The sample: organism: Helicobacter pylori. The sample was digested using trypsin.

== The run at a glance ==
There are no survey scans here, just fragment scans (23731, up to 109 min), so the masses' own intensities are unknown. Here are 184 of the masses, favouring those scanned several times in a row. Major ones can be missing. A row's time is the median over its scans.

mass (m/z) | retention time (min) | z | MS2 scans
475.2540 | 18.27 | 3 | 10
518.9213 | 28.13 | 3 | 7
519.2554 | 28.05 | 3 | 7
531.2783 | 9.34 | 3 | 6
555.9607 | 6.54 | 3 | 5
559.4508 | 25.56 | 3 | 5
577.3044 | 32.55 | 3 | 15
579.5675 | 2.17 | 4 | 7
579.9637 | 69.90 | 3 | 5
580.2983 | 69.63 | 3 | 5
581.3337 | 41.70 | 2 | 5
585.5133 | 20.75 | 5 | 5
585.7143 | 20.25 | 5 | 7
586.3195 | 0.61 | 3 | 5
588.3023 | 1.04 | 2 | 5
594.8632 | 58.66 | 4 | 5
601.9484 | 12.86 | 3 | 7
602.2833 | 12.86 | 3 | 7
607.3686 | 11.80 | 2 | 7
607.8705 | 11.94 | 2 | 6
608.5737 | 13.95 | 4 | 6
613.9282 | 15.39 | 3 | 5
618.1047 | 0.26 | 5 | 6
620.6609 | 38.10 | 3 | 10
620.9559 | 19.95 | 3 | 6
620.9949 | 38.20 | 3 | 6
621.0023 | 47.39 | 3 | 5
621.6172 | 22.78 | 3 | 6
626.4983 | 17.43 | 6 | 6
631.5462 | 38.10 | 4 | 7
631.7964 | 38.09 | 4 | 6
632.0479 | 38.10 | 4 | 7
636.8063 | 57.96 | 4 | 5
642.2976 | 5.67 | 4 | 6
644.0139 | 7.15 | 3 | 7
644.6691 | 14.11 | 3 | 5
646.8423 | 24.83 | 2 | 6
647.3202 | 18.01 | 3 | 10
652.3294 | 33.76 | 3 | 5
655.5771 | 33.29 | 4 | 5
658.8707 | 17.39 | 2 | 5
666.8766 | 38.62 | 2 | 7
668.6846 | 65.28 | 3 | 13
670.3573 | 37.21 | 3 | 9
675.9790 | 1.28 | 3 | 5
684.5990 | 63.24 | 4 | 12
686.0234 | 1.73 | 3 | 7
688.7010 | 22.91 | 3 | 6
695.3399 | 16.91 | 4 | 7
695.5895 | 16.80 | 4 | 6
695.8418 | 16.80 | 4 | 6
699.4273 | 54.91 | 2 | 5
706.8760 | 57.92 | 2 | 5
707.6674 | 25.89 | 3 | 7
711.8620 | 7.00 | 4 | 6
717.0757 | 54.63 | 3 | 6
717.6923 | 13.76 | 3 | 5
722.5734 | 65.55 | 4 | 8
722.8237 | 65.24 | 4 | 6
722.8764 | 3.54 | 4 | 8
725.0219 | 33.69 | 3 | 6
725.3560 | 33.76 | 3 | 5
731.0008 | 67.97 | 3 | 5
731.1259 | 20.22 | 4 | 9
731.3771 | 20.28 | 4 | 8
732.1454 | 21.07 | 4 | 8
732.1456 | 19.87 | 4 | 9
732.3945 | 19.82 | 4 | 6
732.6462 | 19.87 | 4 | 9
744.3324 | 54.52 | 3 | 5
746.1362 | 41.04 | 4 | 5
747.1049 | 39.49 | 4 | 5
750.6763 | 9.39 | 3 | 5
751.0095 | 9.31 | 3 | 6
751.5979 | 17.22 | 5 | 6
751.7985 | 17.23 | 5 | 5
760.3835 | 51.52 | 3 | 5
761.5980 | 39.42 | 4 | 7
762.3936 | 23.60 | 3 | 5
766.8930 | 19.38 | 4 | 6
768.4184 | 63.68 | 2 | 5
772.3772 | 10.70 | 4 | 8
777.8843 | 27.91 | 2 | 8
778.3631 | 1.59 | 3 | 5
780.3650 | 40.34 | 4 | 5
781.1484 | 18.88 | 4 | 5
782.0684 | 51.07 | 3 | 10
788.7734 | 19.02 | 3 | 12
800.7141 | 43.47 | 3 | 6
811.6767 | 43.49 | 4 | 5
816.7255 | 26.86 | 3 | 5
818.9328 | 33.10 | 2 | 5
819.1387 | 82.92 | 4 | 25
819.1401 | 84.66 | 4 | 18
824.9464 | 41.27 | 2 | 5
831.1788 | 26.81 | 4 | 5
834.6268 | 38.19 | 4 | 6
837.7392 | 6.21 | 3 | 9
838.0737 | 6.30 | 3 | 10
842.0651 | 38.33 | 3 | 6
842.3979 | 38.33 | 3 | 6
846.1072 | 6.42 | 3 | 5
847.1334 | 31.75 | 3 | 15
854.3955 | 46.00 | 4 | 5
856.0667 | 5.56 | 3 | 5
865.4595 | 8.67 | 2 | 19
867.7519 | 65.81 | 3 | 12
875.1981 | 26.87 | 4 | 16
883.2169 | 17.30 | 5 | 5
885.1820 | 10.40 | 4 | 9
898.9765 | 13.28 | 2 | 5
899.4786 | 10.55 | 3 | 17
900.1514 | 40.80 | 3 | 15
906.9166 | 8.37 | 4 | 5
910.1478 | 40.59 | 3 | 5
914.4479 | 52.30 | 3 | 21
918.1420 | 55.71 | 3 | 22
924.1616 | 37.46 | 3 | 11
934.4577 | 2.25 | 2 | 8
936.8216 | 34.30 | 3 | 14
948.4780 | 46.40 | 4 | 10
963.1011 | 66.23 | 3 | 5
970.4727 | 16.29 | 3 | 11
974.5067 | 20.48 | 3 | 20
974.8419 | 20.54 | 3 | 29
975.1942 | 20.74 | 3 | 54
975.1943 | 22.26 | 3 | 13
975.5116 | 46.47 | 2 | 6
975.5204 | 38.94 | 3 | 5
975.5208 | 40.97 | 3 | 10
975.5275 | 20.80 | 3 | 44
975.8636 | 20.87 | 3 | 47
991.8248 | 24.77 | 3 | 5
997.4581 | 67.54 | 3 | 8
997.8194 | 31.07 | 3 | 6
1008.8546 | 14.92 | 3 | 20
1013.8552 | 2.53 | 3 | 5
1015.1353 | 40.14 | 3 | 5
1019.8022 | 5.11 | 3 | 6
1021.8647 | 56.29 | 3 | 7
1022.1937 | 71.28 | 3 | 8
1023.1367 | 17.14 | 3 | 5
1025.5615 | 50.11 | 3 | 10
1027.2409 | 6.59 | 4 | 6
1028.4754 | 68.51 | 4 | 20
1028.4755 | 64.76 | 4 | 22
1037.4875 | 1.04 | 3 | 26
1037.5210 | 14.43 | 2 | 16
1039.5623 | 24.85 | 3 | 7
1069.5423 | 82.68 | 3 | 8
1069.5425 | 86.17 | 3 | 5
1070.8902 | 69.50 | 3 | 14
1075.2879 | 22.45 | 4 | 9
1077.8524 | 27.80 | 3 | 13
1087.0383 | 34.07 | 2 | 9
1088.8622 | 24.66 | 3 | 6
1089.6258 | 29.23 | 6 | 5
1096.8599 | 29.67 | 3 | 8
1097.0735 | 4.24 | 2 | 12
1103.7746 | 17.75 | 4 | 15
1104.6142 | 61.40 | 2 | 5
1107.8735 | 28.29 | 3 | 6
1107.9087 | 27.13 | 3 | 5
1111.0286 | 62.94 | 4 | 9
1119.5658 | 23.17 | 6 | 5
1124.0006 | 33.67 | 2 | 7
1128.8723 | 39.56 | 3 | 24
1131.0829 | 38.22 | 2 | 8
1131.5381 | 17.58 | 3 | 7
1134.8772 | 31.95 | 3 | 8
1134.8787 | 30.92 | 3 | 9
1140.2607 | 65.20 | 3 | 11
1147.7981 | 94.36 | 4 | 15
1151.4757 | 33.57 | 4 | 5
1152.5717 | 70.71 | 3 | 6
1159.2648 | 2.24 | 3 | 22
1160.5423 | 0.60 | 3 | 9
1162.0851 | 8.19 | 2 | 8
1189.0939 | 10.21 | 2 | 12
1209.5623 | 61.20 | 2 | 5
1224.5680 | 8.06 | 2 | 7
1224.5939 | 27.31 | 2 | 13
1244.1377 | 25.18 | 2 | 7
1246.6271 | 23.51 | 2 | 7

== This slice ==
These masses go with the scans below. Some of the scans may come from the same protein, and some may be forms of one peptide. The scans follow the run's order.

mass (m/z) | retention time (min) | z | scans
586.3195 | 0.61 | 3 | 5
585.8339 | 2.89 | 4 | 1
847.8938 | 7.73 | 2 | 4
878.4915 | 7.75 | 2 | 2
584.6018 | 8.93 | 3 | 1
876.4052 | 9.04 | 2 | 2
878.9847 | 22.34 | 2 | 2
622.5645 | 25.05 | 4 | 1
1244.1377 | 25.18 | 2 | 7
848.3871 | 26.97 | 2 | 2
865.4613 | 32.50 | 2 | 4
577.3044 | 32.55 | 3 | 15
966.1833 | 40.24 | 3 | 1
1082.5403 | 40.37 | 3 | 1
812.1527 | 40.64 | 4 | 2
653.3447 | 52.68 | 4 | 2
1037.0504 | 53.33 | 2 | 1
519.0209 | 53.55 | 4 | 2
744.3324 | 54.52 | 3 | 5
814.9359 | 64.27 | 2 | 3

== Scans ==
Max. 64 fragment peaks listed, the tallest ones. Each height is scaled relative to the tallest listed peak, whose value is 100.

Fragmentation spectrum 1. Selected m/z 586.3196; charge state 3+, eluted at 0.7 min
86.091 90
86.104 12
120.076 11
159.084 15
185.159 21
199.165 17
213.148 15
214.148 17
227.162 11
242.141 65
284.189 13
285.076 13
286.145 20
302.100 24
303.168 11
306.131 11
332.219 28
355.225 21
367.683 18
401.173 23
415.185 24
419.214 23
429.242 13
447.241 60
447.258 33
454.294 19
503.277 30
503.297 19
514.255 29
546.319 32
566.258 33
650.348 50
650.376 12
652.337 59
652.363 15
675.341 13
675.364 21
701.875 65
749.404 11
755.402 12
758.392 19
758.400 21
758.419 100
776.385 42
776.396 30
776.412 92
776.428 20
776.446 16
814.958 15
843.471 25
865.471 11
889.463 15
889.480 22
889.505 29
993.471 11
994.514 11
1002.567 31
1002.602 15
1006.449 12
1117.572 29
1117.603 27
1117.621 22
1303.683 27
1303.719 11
Fragment annotation: 355.23 [b4]; 429.24 [y4-H2O]; 447.26 [y4]; 454.29 [b5]; 546.32 [y5]; 652.34 [y11^2+]; 675.36 [y6]; 701.88 [y12^2+]; 749.40 [y13-H2O^2+]; 755.40 [b7]; 758.40 [y7-H2O]; 758.42 [y13^2+]; 776.41 [y7]; 814.96 [y14^2+]; 843.47 [y15^2+]; 889.51 [y8]; 1002.57 [y9]; 1117.60 [y10]; 1303.68 [y11]
Likeliest peptide: AGILVWDLITEVN(+0.98)GKK
Chance of being right: 95%
From: Do family serine endopeptidase (F7218_01640, A0A7K1NYY1)

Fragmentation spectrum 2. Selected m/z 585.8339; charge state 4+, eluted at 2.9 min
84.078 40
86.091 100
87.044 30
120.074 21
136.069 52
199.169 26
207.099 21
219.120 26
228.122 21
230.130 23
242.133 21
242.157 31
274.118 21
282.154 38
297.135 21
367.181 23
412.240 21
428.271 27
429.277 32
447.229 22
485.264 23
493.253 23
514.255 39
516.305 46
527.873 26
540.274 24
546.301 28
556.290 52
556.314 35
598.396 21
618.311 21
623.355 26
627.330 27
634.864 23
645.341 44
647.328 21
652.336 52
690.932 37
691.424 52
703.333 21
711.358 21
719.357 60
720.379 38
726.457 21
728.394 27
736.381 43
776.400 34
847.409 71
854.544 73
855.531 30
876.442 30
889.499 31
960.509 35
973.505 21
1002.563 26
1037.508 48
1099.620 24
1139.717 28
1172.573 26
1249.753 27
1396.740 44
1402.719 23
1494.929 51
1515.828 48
Fragment annotation: 485.26 [b4]; 556.31 [b5]; 598.40 [y6]; 690.93 [y13^2+]; 726.46 [y7]; 854.54 [y8]; 960.51 [b8]; 1139.72 [y11]; 1249.75 [y12-H2O]
Likeliest peptide: KINEAYQILQTALKQGLPALK
Chance of being right: 45%
Other possibilities: KLNEAYQILQTALKQGLPALK (confidence 45%)
The sequence fits with Ile and with Leu.
From: BabA (babA, A0A0A8TVQ7)

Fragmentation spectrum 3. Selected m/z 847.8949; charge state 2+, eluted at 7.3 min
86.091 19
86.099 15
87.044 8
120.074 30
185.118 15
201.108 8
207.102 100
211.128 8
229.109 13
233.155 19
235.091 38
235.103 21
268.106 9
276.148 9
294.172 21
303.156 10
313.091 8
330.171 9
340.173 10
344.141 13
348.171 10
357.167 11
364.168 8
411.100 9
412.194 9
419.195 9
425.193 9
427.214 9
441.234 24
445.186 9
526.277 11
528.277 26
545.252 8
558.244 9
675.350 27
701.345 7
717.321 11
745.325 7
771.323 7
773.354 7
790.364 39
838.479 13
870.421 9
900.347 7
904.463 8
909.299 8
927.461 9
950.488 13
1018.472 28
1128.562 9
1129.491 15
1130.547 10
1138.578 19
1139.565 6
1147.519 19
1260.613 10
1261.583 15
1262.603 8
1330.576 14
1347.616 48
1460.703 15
Fragment annotation: 86.10 [L/I immonium]; 344.14 [int(DLD)]; 528.28 [y4]; 675.35 [y5]; 773.35 [y6-NH3]; 790.36 [y6]; 1018.47 [y8]; 1260.61 [y10]; 1330.58 [y11-NH3]; 1347.62 [y11]; 1460.70 [y12]
Likeliest peptide: SFLSNQDLDFSFFK
Chance of being right: 99%
From: Cag pathogenicity island protein (HP0543, Q75X45)

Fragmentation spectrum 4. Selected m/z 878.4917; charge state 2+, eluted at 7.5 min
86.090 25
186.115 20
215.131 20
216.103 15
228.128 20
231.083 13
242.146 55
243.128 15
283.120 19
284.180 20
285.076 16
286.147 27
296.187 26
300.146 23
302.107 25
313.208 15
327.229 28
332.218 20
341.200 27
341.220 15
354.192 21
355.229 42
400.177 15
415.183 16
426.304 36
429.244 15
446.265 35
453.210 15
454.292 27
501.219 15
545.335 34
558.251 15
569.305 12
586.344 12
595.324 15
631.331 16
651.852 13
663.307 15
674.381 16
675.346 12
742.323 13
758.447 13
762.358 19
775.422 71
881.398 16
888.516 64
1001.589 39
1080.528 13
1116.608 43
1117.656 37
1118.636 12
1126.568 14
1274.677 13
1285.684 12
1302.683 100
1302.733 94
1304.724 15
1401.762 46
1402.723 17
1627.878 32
Compared with scan 1, the neutral mass is about 0.97 Da lighter. The peaks in common include that scan's b4 and b5. Shifted by that mass, divided by the ion's charge: scan 1's y6 to 674.38, y8 to 888.52, y9 to 1001.59, y11^2+ to 651.85.
Fragment annotation: 242.15 [b3]; 355.23 [b4]; 400.18 [int(EVNG)]; 426.30 [a5]; 429.24 [y4-NH3]; 446.27 [y4]; 454.29 [b5]; 545.34 [y5]; 651.85 [y11^2+]; 674.38 [y6]; 775.42 [y7]; 888.52 [y8]; 1001.59 [y9]; 1116.61 [y10]; 1285.68 [y11-NH3]; 1302.68 [y11]; 1401.76 [y12]
Likeliest peptide: AGILVWDLITEVNGKK
Chance of being right: 99%
From: Do family serine endopeptidase (F7218_01640, A0A7K1NYY1)

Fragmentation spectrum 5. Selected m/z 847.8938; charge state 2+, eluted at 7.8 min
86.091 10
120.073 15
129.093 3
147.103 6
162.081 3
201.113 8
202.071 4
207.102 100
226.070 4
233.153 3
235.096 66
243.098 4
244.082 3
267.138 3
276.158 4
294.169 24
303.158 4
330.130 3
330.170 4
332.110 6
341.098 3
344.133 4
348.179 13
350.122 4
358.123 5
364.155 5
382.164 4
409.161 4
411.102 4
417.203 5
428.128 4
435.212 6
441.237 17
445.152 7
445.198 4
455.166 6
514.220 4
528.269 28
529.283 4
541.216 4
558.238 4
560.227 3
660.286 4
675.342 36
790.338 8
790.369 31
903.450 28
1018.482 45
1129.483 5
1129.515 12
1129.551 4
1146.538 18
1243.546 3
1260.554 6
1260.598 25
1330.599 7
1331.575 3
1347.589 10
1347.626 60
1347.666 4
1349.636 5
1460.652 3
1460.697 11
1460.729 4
Same precursor as scan 3. The peaks in common include that scan's y4, y5, y6, y8, y10, y11 and y12.
Fragment annotation: 417.20 [b4-H2O]; 528.27 [y4]; 660.29 [b6-NH3]; 675.34 [y5]; 790.37 [y6]; 903.45 [y7]; 1018.48 [y8]; 1129.52 [y9-NH3]; 1146.54 [y9]; 1243.55 [y10-NH3]; 1260.60 [y10]; 1330.60 [y11-NH3]; 1347.63 [y11]; 1460.70 [y12]
Likeliest peptide: SFLSNQDLDFSFFK
Chance of being right: 99%
From: Cag pathogenicity island protein (HP0543, Q75X45)

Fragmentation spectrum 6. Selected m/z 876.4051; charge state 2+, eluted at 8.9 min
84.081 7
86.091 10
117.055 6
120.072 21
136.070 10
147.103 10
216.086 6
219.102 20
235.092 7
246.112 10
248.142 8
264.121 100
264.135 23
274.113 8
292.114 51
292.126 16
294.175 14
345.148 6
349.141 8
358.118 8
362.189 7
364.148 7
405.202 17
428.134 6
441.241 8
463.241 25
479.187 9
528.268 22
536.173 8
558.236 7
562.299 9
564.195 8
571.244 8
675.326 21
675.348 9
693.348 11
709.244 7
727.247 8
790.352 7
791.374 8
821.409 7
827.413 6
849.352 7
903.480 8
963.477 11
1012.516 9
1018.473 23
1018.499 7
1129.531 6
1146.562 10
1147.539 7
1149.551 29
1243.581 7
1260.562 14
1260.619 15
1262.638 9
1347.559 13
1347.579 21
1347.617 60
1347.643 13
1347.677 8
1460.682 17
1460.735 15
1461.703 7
Fragment annotation: 84.08 [K-NH3 immonium]; 264.14 [a2]; 274.11 [b2-H2O]; 292.13 [b2]; 441.24 [y3]; 675.35 [y5]; 1018.50 [y8]; 1129.53 [y9-NH3]; 1146.56 [y9]; 1243.58 [y10-NH3]; 1347.62 [y11]; 1460.68 [y12]
Likeliest peptide: (+57.02)-SFLSNQDLDFSFFK
Chance of being right: 35%
Other possibilities: another sequence or form (confidence 65%)
From: Cag pathogenicity island protein (HP0543, Q75X45), if the peptide is right

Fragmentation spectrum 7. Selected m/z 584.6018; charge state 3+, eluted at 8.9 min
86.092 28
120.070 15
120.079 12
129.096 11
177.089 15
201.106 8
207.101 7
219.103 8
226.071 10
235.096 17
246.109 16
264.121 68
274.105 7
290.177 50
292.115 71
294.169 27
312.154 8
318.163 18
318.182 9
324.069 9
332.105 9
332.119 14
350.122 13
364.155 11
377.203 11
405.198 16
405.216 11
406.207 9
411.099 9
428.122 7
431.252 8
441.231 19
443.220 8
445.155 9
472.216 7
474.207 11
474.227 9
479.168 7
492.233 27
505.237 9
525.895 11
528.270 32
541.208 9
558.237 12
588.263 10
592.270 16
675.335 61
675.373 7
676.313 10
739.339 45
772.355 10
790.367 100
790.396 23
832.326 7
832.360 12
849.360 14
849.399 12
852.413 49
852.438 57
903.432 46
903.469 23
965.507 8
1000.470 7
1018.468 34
Fragment annotation: 120.08 [F immonium]; 405.22 [b3]; 443.22 [y7-H2O^2+]; 474.23 [b4-H2O]; 492.23 [b4]; 528.27 [y4]; 588.26 [b5-H2O]; 675.34 [y5]; 772.36 [y6-H2O]; 790.37 [y6]; 832.36 [b7-NH3]; 849.36 [b7]; 903.47 [y7]; 1000.47 [y8-H2O]; 1018.47 [y8]
Likeliest peptide: (+57.02)-SFLSNQDLDFSFFK
Chance of being right: 35%
Other possibilities: another sequence or form (confidence 65%)
From: Cag pathogenicity island protein (HP0543, Q75X45), if the peptide is right

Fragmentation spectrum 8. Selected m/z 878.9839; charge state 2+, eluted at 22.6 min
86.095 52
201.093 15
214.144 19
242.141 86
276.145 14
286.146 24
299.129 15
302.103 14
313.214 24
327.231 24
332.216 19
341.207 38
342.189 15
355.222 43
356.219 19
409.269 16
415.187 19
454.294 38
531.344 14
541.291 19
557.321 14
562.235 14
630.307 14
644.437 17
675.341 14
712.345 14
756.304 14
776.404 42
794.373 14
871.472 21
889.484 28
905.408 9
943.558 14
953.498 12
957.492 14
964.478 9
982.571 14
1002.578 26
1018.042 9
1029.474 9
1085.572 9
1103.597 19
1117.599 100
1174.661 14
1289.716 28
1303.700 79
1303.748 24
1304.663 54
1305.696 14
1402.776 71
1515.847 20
Fragment annotation: none
Likeliest peptide: unassigned

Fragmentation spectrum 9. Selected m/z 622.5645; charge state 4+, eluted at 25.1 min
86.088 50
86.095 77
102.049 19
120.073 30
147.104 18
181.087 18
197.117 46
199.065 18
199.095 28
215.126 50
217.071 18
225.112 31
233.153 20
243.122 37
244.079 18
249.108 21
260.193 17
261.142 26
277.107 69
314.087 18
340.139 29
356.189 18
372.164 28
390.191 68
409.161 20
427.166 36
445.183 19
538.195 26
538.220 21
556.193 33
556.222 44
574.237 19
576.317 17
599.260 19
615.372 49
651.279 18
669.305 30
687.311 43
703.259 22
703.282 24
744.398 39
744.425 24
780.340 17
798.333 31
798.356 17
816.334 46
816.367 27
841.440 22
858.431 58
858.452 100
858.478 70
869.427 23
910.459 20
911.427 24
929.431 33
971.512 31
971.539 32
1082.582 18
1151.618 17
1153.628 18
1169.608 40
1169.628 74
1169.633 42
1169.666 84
Fragment annotation: 86.10 [L/I immonium]; 260.19 [y2]; 356.19 [int(NQI)]; 445.18 [b4]; 556.22 [b5-H2O]; 574.24 [b5]; 576.32 [y10-H2O^2+]; 615.37 [y5]; 669.31 [b6-H2O]; 687.31 [b6]; 744.43 [y6]; 798.36 [b7-H2O]; 816.37 [b7]; 841.44 [y7-NH3]; 858.48 [y7]; 911.43 [b8-H2O]; 929.43 [b8]; 971.54 [y8]; 1151.62 [y10-H2O]; 1169.67 [y10]
Likeliest peptide: EIDSEIELFEIPTINENQIIK
Chance of being right: 99%
From: DEAD-box ATP-dependent RNA helicase RhpA (rhpA, O25029)

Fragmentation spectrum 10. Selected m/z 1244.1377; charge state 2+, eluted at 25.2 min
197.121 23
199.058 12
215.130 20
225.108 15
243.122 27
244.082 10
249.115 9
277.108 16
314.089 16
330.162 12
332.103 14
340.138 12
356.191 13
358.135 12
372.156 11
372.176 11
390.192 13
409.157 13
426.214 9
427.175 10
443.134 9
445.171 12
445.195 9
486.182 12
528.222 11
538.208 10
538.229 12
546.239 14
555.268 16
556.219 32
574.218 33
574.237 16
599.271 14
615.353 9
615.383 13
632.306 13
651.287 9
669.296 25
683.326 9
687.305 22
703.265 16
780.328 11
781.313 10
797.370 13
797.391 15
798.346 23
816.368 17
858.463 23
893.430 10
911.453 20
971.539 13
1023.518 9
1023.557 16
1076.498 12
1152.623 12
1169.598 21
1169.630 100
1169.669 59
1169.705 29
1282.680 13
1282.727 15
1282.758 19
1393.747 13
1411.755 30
Same neutral mass as scan 9, in a different charge state and at about the same time. Recurring here: that scan's b5, b7, y5, y7, y8 and y10.
Fragment annotation: 330.16 [a3]; 356.19 [int(NQI)]; 358.14 [int(NEN)]; 372.18 [int(EIE)]; 427.18 [b4-H2O]; 445.20 [b4]; 546.24 [a5]; 556.22 [b5-H2O]; 574.24 [b5]; 615.38 [y5]; 669.30 [b6-H2O]; 798.35 [b7-H2O]; 816.37 [b7]; 858.46 [y7]; 911.45 [b8-H2O]; 971.54 [y8]; 1076.50 [b9]; 1152.62 [y10-NH3]; 1169.67 [y10]; 1282.73 [y11]; 1393.75 [y12-H2O]; 1411.76 [y12]
Likeliest peptide: EIDSEIELFEIPTINENQIIK
Chance of being right: 90%
From: DEAD-box ATP-dependent RNA helicase RhpA (rhpA, O25029)

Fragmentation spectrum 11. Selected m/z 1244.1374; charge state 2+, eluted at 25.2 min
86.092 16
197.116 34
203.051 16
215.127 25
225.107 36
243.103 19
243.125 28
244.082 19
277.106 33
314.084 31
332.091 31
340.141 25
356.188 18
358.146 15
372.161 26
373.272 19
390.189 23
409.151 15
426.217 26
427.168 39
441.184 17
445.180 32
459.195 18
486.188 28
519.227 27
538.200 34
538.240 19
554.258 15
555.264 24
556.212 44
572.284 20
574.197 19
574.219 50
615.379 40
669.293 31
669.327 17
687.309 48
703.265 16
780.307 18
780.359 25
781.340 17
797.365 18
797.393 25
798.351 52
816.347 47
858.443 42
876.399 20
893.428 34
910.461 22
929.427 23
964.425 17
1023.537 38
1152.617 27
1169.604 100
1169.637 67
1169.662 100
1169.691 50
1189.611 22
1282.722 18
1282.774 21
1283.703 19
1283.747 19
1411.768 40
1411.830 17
Same precursor as scan 10 and at about the same time. Recurring here: that scan's y5, y10, y11 and y12.
Fragment annotation: 340.14 [b3-H2O]; 373.27 [y3]; 445.18 [b4]; 556.21 [b5-H2O]; 574.22 [b5]; 615.38 [y5]; 669.29 [b6-H2O]; 687.31 [b6]; 798.35 [b7-H2O]; 816.35 [b7]; 929.43 [b8]; 1152.62 [y10-NH3]; 1169.66 [y10]; 1282.72 [y11]; 1411.77 [y12]
Likeliest peptide: EIDSEIELFEIPTINENQIIK
Chance of being right: 90%
From: DEAD-box ATP-dependent RNA helicase RhpA (rhpA, O25029)

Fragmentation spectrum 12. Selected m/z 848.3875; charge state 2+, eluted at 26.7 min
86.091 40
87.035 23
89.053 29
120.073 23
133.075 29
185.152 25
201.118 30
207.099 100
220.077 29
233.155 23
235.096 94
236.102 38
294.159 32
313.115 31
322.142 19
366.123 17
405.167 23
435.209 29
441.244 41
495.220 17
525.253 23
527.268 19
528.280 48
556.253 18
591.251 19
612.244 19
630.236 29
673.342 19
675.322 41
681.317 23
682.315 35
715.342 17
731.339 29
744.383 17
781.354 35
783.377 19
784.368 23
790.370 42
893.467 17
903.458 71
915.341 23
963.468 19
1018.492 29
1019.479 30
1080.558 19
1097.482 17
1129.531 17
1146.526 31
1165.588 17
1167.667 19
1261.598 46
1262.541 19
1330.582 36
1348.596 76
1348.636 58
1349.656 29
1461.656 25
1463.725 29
Against scan 3, the neutral mass is about 0.99 Da heavier. The peaks in common include scan 3's y4, y6 and y8. Moved by the same mass: that scan's y10 to 1261.60, y11 to 1348.60.
Fragment annotation: 441.24 [y3]; 528.28 [y4]; 731.34 [y12^2+]; 790.37 [y6]; 903.46 [y7]; 1018.49 [y8]; 1129.53 [y9-NH3]; 1146.53 [y9]; 1261.60 [y10]; 1330.58 [y11-H2O]; 1348.60 [y11]; 1461.66 [y12]
Likeliest peptide: SFLSN(+0.98)QDLDFSFFK
Chance of being right: 95%
From: Cag pathogenicity island protein (HP0543, Q75X45)

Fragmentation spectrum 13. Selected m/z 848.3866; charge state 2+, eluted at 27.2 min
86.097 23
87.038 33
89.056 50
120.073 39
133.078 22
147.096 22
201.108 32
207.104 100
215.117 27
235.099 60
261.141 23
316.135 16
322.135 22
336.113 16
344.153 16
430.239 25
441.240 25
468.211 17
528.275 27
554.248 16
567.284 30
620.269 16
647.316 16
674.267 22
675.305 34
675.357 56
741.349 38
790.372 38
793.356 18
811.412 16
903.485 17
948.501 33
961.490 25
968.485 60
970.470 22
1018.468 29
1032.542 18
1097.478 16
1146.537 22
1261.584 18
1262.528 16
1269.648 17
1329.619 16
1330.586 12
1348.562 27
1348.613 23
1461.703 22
Same precursor as scan 12. Recurring here: that scan's y4, y6, y9, y10 and y11.
Fragment annotation: 86.10 [L/I immonium]; 528.28 [y4]; 675.36 [y5]; 790.37 [y6]; 1018.47 [y8]; 1146.54 [y9]; 1261.58 [y10]; 1330.59 [y11-H2O]; 1348.61 [y11]; 1461.70 [y12]
Likeliest peptide: SFLSN(+0.98)QDLDFSFFK
Chance of being right: 95%
From: Cag pathogenicity island protein (HP0543, Q75X45)

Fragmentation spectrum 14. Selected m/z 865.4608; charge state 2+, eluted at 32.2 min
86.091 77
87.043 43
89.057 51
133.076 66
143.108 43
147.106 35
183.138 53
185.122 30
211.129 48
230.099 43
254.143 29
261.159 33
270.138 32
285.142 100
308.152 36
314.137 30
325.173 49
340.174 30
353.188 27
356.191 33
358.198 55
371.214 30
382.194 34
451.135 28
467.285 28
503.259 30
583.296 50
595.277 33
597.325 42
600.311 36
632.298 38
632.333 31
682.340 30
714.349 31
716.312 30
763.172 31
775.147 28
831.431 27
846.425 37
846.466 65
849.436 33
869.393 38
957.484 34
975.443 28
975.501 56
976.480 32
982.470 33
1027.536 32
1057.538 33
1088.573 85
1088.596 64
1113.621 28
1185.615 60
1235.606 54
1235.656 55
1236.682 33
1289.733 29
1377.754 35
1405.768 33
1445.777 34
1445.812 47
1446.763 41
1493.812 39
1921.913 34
Fragment annotation: 632.33 [y5]; 846.47 [y7]; 957.48 [y8-H2O]; 975.50 [y8]; 1088.57 [y9]; 1235.66 [y10]; 1445.78 [y12]
Likeliest peptide: GINPLFLETLENLEK
Chance of being right: 90%
From: Phosphogluconate dehydratase (edd, P56111)

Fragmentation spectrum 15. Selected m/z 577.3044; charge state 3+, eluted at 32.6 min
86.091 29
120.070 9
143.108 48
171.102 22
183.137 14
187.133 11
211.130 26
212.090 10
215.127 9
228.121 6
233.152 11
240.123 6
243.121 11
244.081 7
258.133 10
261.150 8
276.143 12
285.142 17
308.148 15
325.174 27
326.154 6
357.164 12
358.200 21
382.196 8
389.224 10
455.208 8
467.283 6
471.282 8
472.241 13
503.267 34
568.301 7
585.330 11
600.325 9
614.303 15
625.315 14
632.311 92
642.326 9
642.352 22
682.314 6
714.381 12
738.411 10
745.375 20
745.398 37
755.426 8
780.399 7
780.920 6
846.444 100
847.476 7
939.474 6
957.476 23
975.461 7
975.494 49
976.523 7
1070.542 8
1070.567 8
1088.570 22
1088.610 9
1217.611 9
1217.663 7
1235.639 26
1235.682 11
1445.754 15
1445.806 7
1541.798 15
Same neutral mass as scan 14, at another charge and at about the same time. The peaks in common include that scan's y8, y9, y10 and y12.
Fragment annotation: 308.15 [y5-NH3^2+]; 503.27 [y4]; 614.30 [y5-H2O]; 625.32 [b6-NH3]; 632.31 [y5]; 642.35 [b6]; 714.38 [y12-H2O^2+]; 738.41 [b7-NH3]; 745.40 [y6]; 755.43 [b7]; 780.40 [y13^2+]; 846.44 [y7]; 957.48 [y8-H2O]; 975.49 [y8]; 1070.57 [y9-H2O]; 1088.57 [y9]; 1217.61 [y10-H2O]; 1235.64 [y10]; 1445.75 [y12]; 1541.80 [y13-H2O]
Likeliest peptide: GINPLFLETLENLEK
Chance of being right: 90%
From: Phosphogluconate dehydratase (edd, P56111)

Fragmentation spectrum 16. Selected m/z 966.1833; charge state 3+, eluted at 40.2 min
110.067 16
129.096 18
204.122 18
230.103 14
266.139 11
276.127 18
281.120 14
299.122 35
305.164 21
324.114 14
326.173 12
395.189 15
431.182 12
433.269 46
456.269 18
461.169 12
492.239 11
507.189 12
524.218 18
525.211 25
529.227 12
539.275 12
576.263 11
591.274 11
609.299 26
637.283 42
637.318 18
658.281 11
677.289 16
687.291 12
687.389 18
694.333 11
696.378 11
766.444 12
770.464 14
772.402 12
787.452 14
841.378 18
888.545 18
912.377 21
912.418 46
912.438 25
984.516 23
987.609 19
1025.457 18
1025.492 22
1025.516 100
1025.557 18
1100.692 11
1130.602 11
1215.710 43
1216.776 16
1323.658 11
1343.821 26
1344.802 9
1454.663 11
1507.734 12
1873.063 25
Fragment annotation: 433.27 [y4]; 507.19 [b6-NH3]; 524.22 [b6]; 637.32 [b7]; 677.29 [b8-NH3]; 694.33 [b8]; 770.46 [y7-NH3]; 787.45 [y14^2+]; 841.38 [b9]; 888.55 [y8]; 912.44 [b10]; 987.61 [y9]; 1025.52 [b11]; 1100.69 [y10]; 1215.71 [y11]; 1323.66 [b14]; 1343.82 [y12]; 1454.66 [b15]
Likeliest peptide: TGGNHGIGFAIPSNMVKDIVTQLIKTGK
Chance of being right: 90%
From: Do family serine endopeptidase (F7218_01640, A0A7K1NYY1)

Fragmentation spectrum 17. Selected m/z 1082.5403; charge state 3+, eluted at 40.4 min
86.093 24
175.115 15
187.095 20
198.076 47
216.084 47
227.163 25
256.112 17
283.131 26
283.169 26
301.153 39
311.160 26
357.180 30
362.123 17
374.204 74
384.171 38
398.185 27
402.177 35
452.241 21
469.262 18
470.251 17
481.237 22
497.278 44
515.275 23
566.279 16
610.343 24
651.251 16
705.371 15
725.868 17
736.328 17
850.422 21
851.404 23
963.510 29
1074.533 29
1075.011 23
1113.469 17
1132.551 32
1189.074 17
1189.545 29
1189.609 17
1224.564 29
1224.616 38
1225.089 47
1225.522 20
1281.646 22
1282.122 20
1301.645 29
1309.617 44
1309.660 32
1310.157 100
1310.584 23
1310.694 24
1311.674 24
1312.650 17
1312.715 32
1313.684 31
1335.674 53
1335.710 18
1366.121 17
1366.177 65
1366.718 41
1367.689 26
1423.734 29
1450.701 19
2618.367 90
Fragment annotation: 86.09 [L/I immonium]; 301.15 [b3]; 497.28 [b5-H2O]; 515.28 [b5]; 725.87 [y13^2+]; 963.51 [y9]; 1074.53 [y19^2+]; 1189.07 [y21^2+]; 1189.61 [b22-H2O^2+]; 1224.62 [y22^2+]; 1309.66 [y24^2+]; 1335.71 [y12]; 1366.18 [y25^2+]; 1450.70 [y13]
Likeliest peptide: SVNTLLGLANDINQNLDDRSEIYIAEAGAR
Chance of being right: 45%
Other possibilities: SVNTLLGIANDINQNLDDRSEIYIAEAGAR (confidence 45%)
The sequence fits with Ile and with Leu.
From: UDP-N-acetylmuramoyl-tripeptide--D-alanyl-D-alanine ligase (EC547_00285, A0AB37V2E2)

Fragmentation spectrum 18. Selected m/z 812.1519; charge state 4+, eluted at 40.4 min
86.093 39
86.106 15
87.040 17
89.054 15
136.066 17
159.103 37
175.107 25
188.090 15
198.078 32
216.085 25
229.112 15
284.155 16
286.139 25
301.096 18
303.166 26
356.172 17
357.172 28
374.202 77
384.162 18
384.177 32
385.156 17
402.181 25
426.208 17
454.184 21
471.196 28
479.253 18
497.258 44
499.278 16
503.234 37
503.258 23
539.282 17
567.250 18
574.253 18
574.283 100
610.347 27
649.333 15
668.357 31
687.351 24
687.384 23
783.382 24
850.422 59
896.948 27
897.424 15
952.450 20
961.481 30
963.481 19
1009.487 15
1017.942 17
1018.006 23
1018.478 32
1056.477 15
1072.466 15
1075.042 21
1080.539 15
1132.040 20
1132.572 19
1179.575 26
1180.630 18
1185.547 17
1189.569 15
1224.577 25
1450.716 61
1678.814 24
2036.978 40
Fragment annotation: 503.26 [y5]; 610.35 [b6-H2O]; 668.36 [y12^2+]; 687.38 [y7]; 783.38 [y14^2+]; 896.95 [y16^2+]; 952.45 [y17-NH3^2+]; 1009.49 [y18-NH3^2+]; 1018.01 [y18^2+]; 1132.04 [y20^2+]; 1224.58 [y22^2+]; 1450.72 [y13]; 1678.81 [y15]
Likeliest peptide: SVNTLLGLANDINQNLDDRSEIYIAEAGAR
Chance of being right: 45%
Other possibilities: SVNTLLGIANDINQNLDDRSEIYIAEAGAR (confidence 45%)
The sequence fits with Ile and with Leu.
From: UDP-N-acetylmuramoyl-tripeptide--D-alanyl-D-alanine ligase (EC547_00285, A0AB37V2E2)

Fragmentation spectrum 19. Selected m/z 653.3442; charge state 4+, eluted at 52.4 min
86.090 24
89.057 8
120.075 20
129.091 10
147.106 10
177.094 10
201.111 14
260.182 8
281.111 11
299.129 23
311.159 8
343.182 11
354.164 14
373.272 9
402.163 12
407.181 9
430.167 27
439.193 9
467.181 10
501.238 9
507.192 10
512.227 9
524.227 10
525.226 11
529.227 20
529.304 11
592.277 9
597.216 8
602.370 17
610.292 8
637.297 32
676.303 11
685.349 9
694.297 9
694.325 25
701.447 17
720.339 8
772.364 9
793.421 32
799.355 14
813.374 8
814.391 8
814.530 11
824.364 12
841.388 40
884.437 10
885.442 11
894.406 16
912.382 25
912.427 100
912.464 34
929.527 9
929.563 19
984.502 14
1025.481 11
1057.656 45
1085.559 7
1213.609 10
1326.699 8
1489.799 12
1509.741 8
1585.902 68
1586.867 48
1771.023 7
Against scan 16, the neutral mass is about 286.18 Da lighter. Recurring here: scan 16's b6, b8, b9 and b10. Shifted by that mass: scan 16's y10 to 814.53 (y7 here), y12 to 1057.66 (y9 here).
Fragment annotation: 507.19 [b6-NH3]; 524.23 [b6]; 529.30 [y14^3+]; 637.30 [b7]; 676.30 [b8-H2O]; 694.33 [b8]; 701.45 [y6]; 814.53 [y7]; 824.36 [b9-NH3]; 841.39 [b9]; 884.44 [a10]; 885.44 [a10 isotope]; 894.41 [b10-H2O]; 912.43 [b10]; 929.56 [y8]; 1057.66 [y9]; 1585.90 [y14]
Likeliest peptide: TGGNHGIGFAIPSNMVKDIVTQLIK
Chance of being right: 90%
From: Do family serine endopeptidase (F7218_01640, A0A7K1NYY1)

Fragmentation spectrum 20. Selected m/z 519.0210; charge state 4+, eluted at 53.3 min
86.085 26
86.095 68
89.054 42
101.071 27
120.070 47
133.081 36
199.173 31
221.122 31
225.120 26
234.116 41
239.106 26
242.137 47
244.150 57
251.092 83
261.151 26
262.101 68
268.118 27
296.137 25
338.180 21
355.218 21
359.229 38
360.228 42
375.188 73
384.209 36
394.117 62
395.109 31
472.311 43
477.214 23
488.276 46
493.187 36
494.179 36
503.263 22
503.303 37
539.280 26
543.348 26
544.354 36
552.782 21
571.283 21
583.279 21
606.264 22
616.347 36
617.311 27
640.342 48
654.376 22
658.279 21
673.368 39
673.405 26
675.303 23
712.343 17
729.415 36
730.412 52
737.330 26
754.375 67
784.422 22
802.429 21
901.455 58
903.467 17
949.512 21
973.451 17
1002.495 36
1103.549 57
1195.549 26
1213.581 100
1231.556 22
Fragment annotation: 86.10 [L/I immonium]; 101.07 [Q immonium]; 296.14 [int(HAS)]; 616.35 [b5]; 640.34 [y6]; 754.38 [y7]; 784.42 [y14-H2O^2+]; 901.46 [y8]; 1002.50 [y9]; 1103.55 [y10]; 1213.58 [y11-H2O]
Likeliest peptide: NFLLQILQTTFNTHASPK
Chance of being right: 90%
From: a variant or close relative of UDP-N-acetylmuramoyl-tripeptide--D-alanyl-D-alanine ligase (EC547_00285, A0AB37V2E2)

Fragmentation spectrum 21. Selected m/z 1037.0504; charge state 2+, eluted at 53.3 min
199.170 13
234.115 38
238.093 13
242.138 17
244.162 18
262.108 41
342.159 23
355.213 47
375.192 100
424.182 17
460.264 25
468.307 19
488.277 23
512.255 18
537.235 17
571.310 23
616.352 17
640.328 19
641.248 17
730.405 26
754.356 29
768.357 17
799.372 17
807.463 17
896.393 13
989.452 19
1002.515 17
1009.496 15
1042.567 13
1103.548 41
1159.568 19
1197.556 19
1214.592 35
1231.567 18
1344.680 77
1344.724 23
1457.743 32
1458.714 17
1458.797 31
The same neutral mass as scan 20, at another charge and at about the same time. Recurring here: scan 20's b5, y9 and y10.
Fragment annotation: 244.16 [y2]; 616.35 [b5]; 1002.52 [y9]; 1103.55 [y10]; 1214.59 [y11-NH3]; 1344.68 [y12]
Likeliest peptide: NFLLQILQTTFNTHASPK
Chance of being right: 90%
From: a variant or close relative of UDP-N-acetylmuramoyl-tripeptide--D-alanyl-D-alanine ligase (EC547_00285, A0AB37V2E2)

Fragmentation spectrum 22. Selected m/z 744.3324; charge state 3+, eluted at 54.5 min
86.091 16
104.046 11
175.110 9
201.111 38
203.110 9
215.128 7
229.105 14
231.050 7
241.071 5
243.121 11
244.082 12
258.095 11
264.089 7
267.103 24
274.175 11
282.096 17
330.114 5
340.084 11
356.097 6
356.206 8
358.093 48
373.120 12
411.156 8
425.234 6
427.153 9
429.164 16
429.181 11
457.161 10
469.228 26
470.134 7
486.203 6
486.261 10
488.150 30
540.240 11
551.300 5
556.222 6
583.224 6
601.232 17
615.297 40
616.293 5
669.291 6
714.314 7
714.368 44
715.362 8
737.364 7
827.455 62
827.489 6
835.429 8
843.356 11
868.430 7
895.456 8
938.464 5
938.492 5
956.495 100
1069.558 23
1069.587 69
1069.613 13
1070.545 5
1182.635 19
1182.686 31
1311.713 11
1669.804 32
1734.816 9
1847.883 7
Fragment annotation: none
Likeliest peptide: unknown

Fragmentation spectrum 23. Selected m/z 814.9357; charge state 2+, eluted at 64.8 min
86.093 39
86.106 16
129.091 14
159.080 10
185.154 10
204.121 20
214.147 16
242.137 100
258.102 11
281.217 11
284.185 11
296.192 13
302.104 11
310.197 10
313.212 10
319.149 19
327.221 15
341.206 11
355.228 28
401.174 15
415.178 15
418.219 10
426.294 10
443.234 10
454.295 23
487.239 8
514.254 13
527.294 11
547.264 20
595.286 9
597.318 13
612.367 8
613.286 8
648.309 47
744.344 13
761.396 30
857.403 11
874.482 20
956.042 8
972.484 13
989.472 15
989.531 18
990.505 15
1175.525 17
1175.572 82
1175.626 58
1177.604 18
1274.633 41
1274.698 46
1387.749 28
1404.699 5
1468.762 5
Compared with scan 1, the neutral mass is about 128.08 Da lighter. The peaks in common include that scan's b4 and b5. Moved by the same mass: that scan's y9 to 874.48 (y8 here).
Fragment annotation: 86.09 [L/I immonium]; 355.23 [b4]; 401.17 [int(VWD)]; 418.22 [y4]; 454.30 [b5]; 514.25 [int(LVWD)]; 547.26 [y5]; 648.31 [y6]; 761.40 [y7]; 874.48 [y8]; 972.48 [y9-NH3]; 1175.57 [y10]; 1274.63 [y11]; 1387.75 [y12]
Likeliest peptide: AGILVWDLITEVN(+0.98)GK
Chance of being right: 90%
From: Do family serine endopeptidase (F7218_01640, A0A7K1NYY1)

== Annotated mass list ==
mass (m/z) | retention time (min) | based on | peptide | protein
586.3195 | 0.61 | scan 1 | AGILVWDLITEVN(+0.98)GKK | Do family serine endopeptidase (A0A7K1NYY1)
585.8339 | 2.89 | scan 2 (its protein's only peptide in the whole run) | KINEAYQILQTALKQGLPALK (I or L uncertain) | babA (rests on one peptide)
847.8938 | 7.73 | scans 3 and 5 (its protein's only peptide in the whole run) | SFLSNQDLDFSFFK | Cag pathogenicity island protein (Q75X45) (rests on one peptide)
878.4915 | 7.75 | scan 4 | AGILVWDLITEVNGKK | Do family serine endopeptidase (A0A7K1NYY1)
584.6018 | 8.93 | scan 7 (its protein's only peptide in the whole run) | (+57.02)-SFLSNQDLDFSFFK (only a guess) | Cag pathogenicity island protein (Q75X45), if the peptide is right (rests on one peptide)
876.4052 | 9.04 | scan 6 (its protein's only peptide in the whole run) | (+57.02)-SFLSNQDLDFSFFK (only a guess) | Cag pathogenicity island protein (Q75X45), if the peptide is right (rests on one peptide)
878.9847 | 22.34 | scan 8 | unknown | -
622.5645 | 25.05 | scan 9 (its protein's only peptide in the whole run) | EIDSEIELFEIPTINENQIIK | rhpA (rests on one peptide)
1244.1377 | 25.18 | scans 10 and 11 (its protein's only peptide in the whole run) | EIDSEIELFEIPTINENQIIK | rhpA (rests on one peptide)
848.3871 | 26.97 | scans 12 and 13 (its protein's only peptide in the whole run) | SFLSN(+0.98)QDLDFSFFK | Cag pathogenicity island protein (Q75X45) (rests on one peptide)
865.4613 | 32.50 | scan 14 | GINPLFLETLENLEK | edd
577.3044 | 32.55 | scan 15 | GINPLFLETLENLEK | edd
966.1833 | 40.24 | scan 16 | TGGNHGIGFAIPSNMVKDIVTQLIKTGK | Do family serine endopeptidase (A0A7K1NYY1)
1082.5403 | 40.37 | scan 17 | SVNTLLGLANDINQNLDDRSEIYIAEAGAR (I or L uncertain) | UDP-N-acetylmuramoyl-tripeptide--D-alanyl-D-alanine ligase (A0AB37V2E2)
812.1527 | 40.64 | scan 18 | SVNTLLGLANDINQNLDDRSEIYIAEAGAR (I or L uncertain) | UDP-N-acetylmuramoyl-tripeptide--D-alanyl-D-alanine ligase (A0AB37V2E2)
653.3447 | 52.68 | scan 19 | TGGNHGIGFAIPSNMVKDIVTQLIK | Do family serine endopeptidase (A0A7K1NYY1)
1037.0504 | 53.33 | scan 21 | NFLLQILQTTFNTHASPK | a variant or close relative of UDP-N-acetylmuramoyl-tripeptide--D-alanyl-D-alanine ligase (A0AB37V2E2)
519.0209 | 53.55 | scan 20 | NFLLQILQTTFNTHASPK | a variant or close relative of UDP-N-acetylmuramoyl-tripeptide--D-alanyl-D-alanine ligase (A0AB37V2E2)
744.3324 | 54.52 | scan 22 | unknown | -
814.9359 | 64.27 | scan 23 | AGILVWDLITEVN(+0.98)GK | Do family serine endopeptidase (A0A7K1NYY1)

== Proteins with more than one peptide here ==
- Scans 1, 4, 16, 19 and 23: 4 peptides of Do family serine endopeptidase (F7218_01640, A0A7K1NYY1). These scans cover residues 244-271 and 312-327 of its 476 residues.
- Scans 17, 18, 20 and 21: 2 peptides of UDP-N-acetylmuramoyl-tripeptide--D-alanyl-D-alanine ligase (EC547_00285, A0AB37V2E2) or of its close relatives.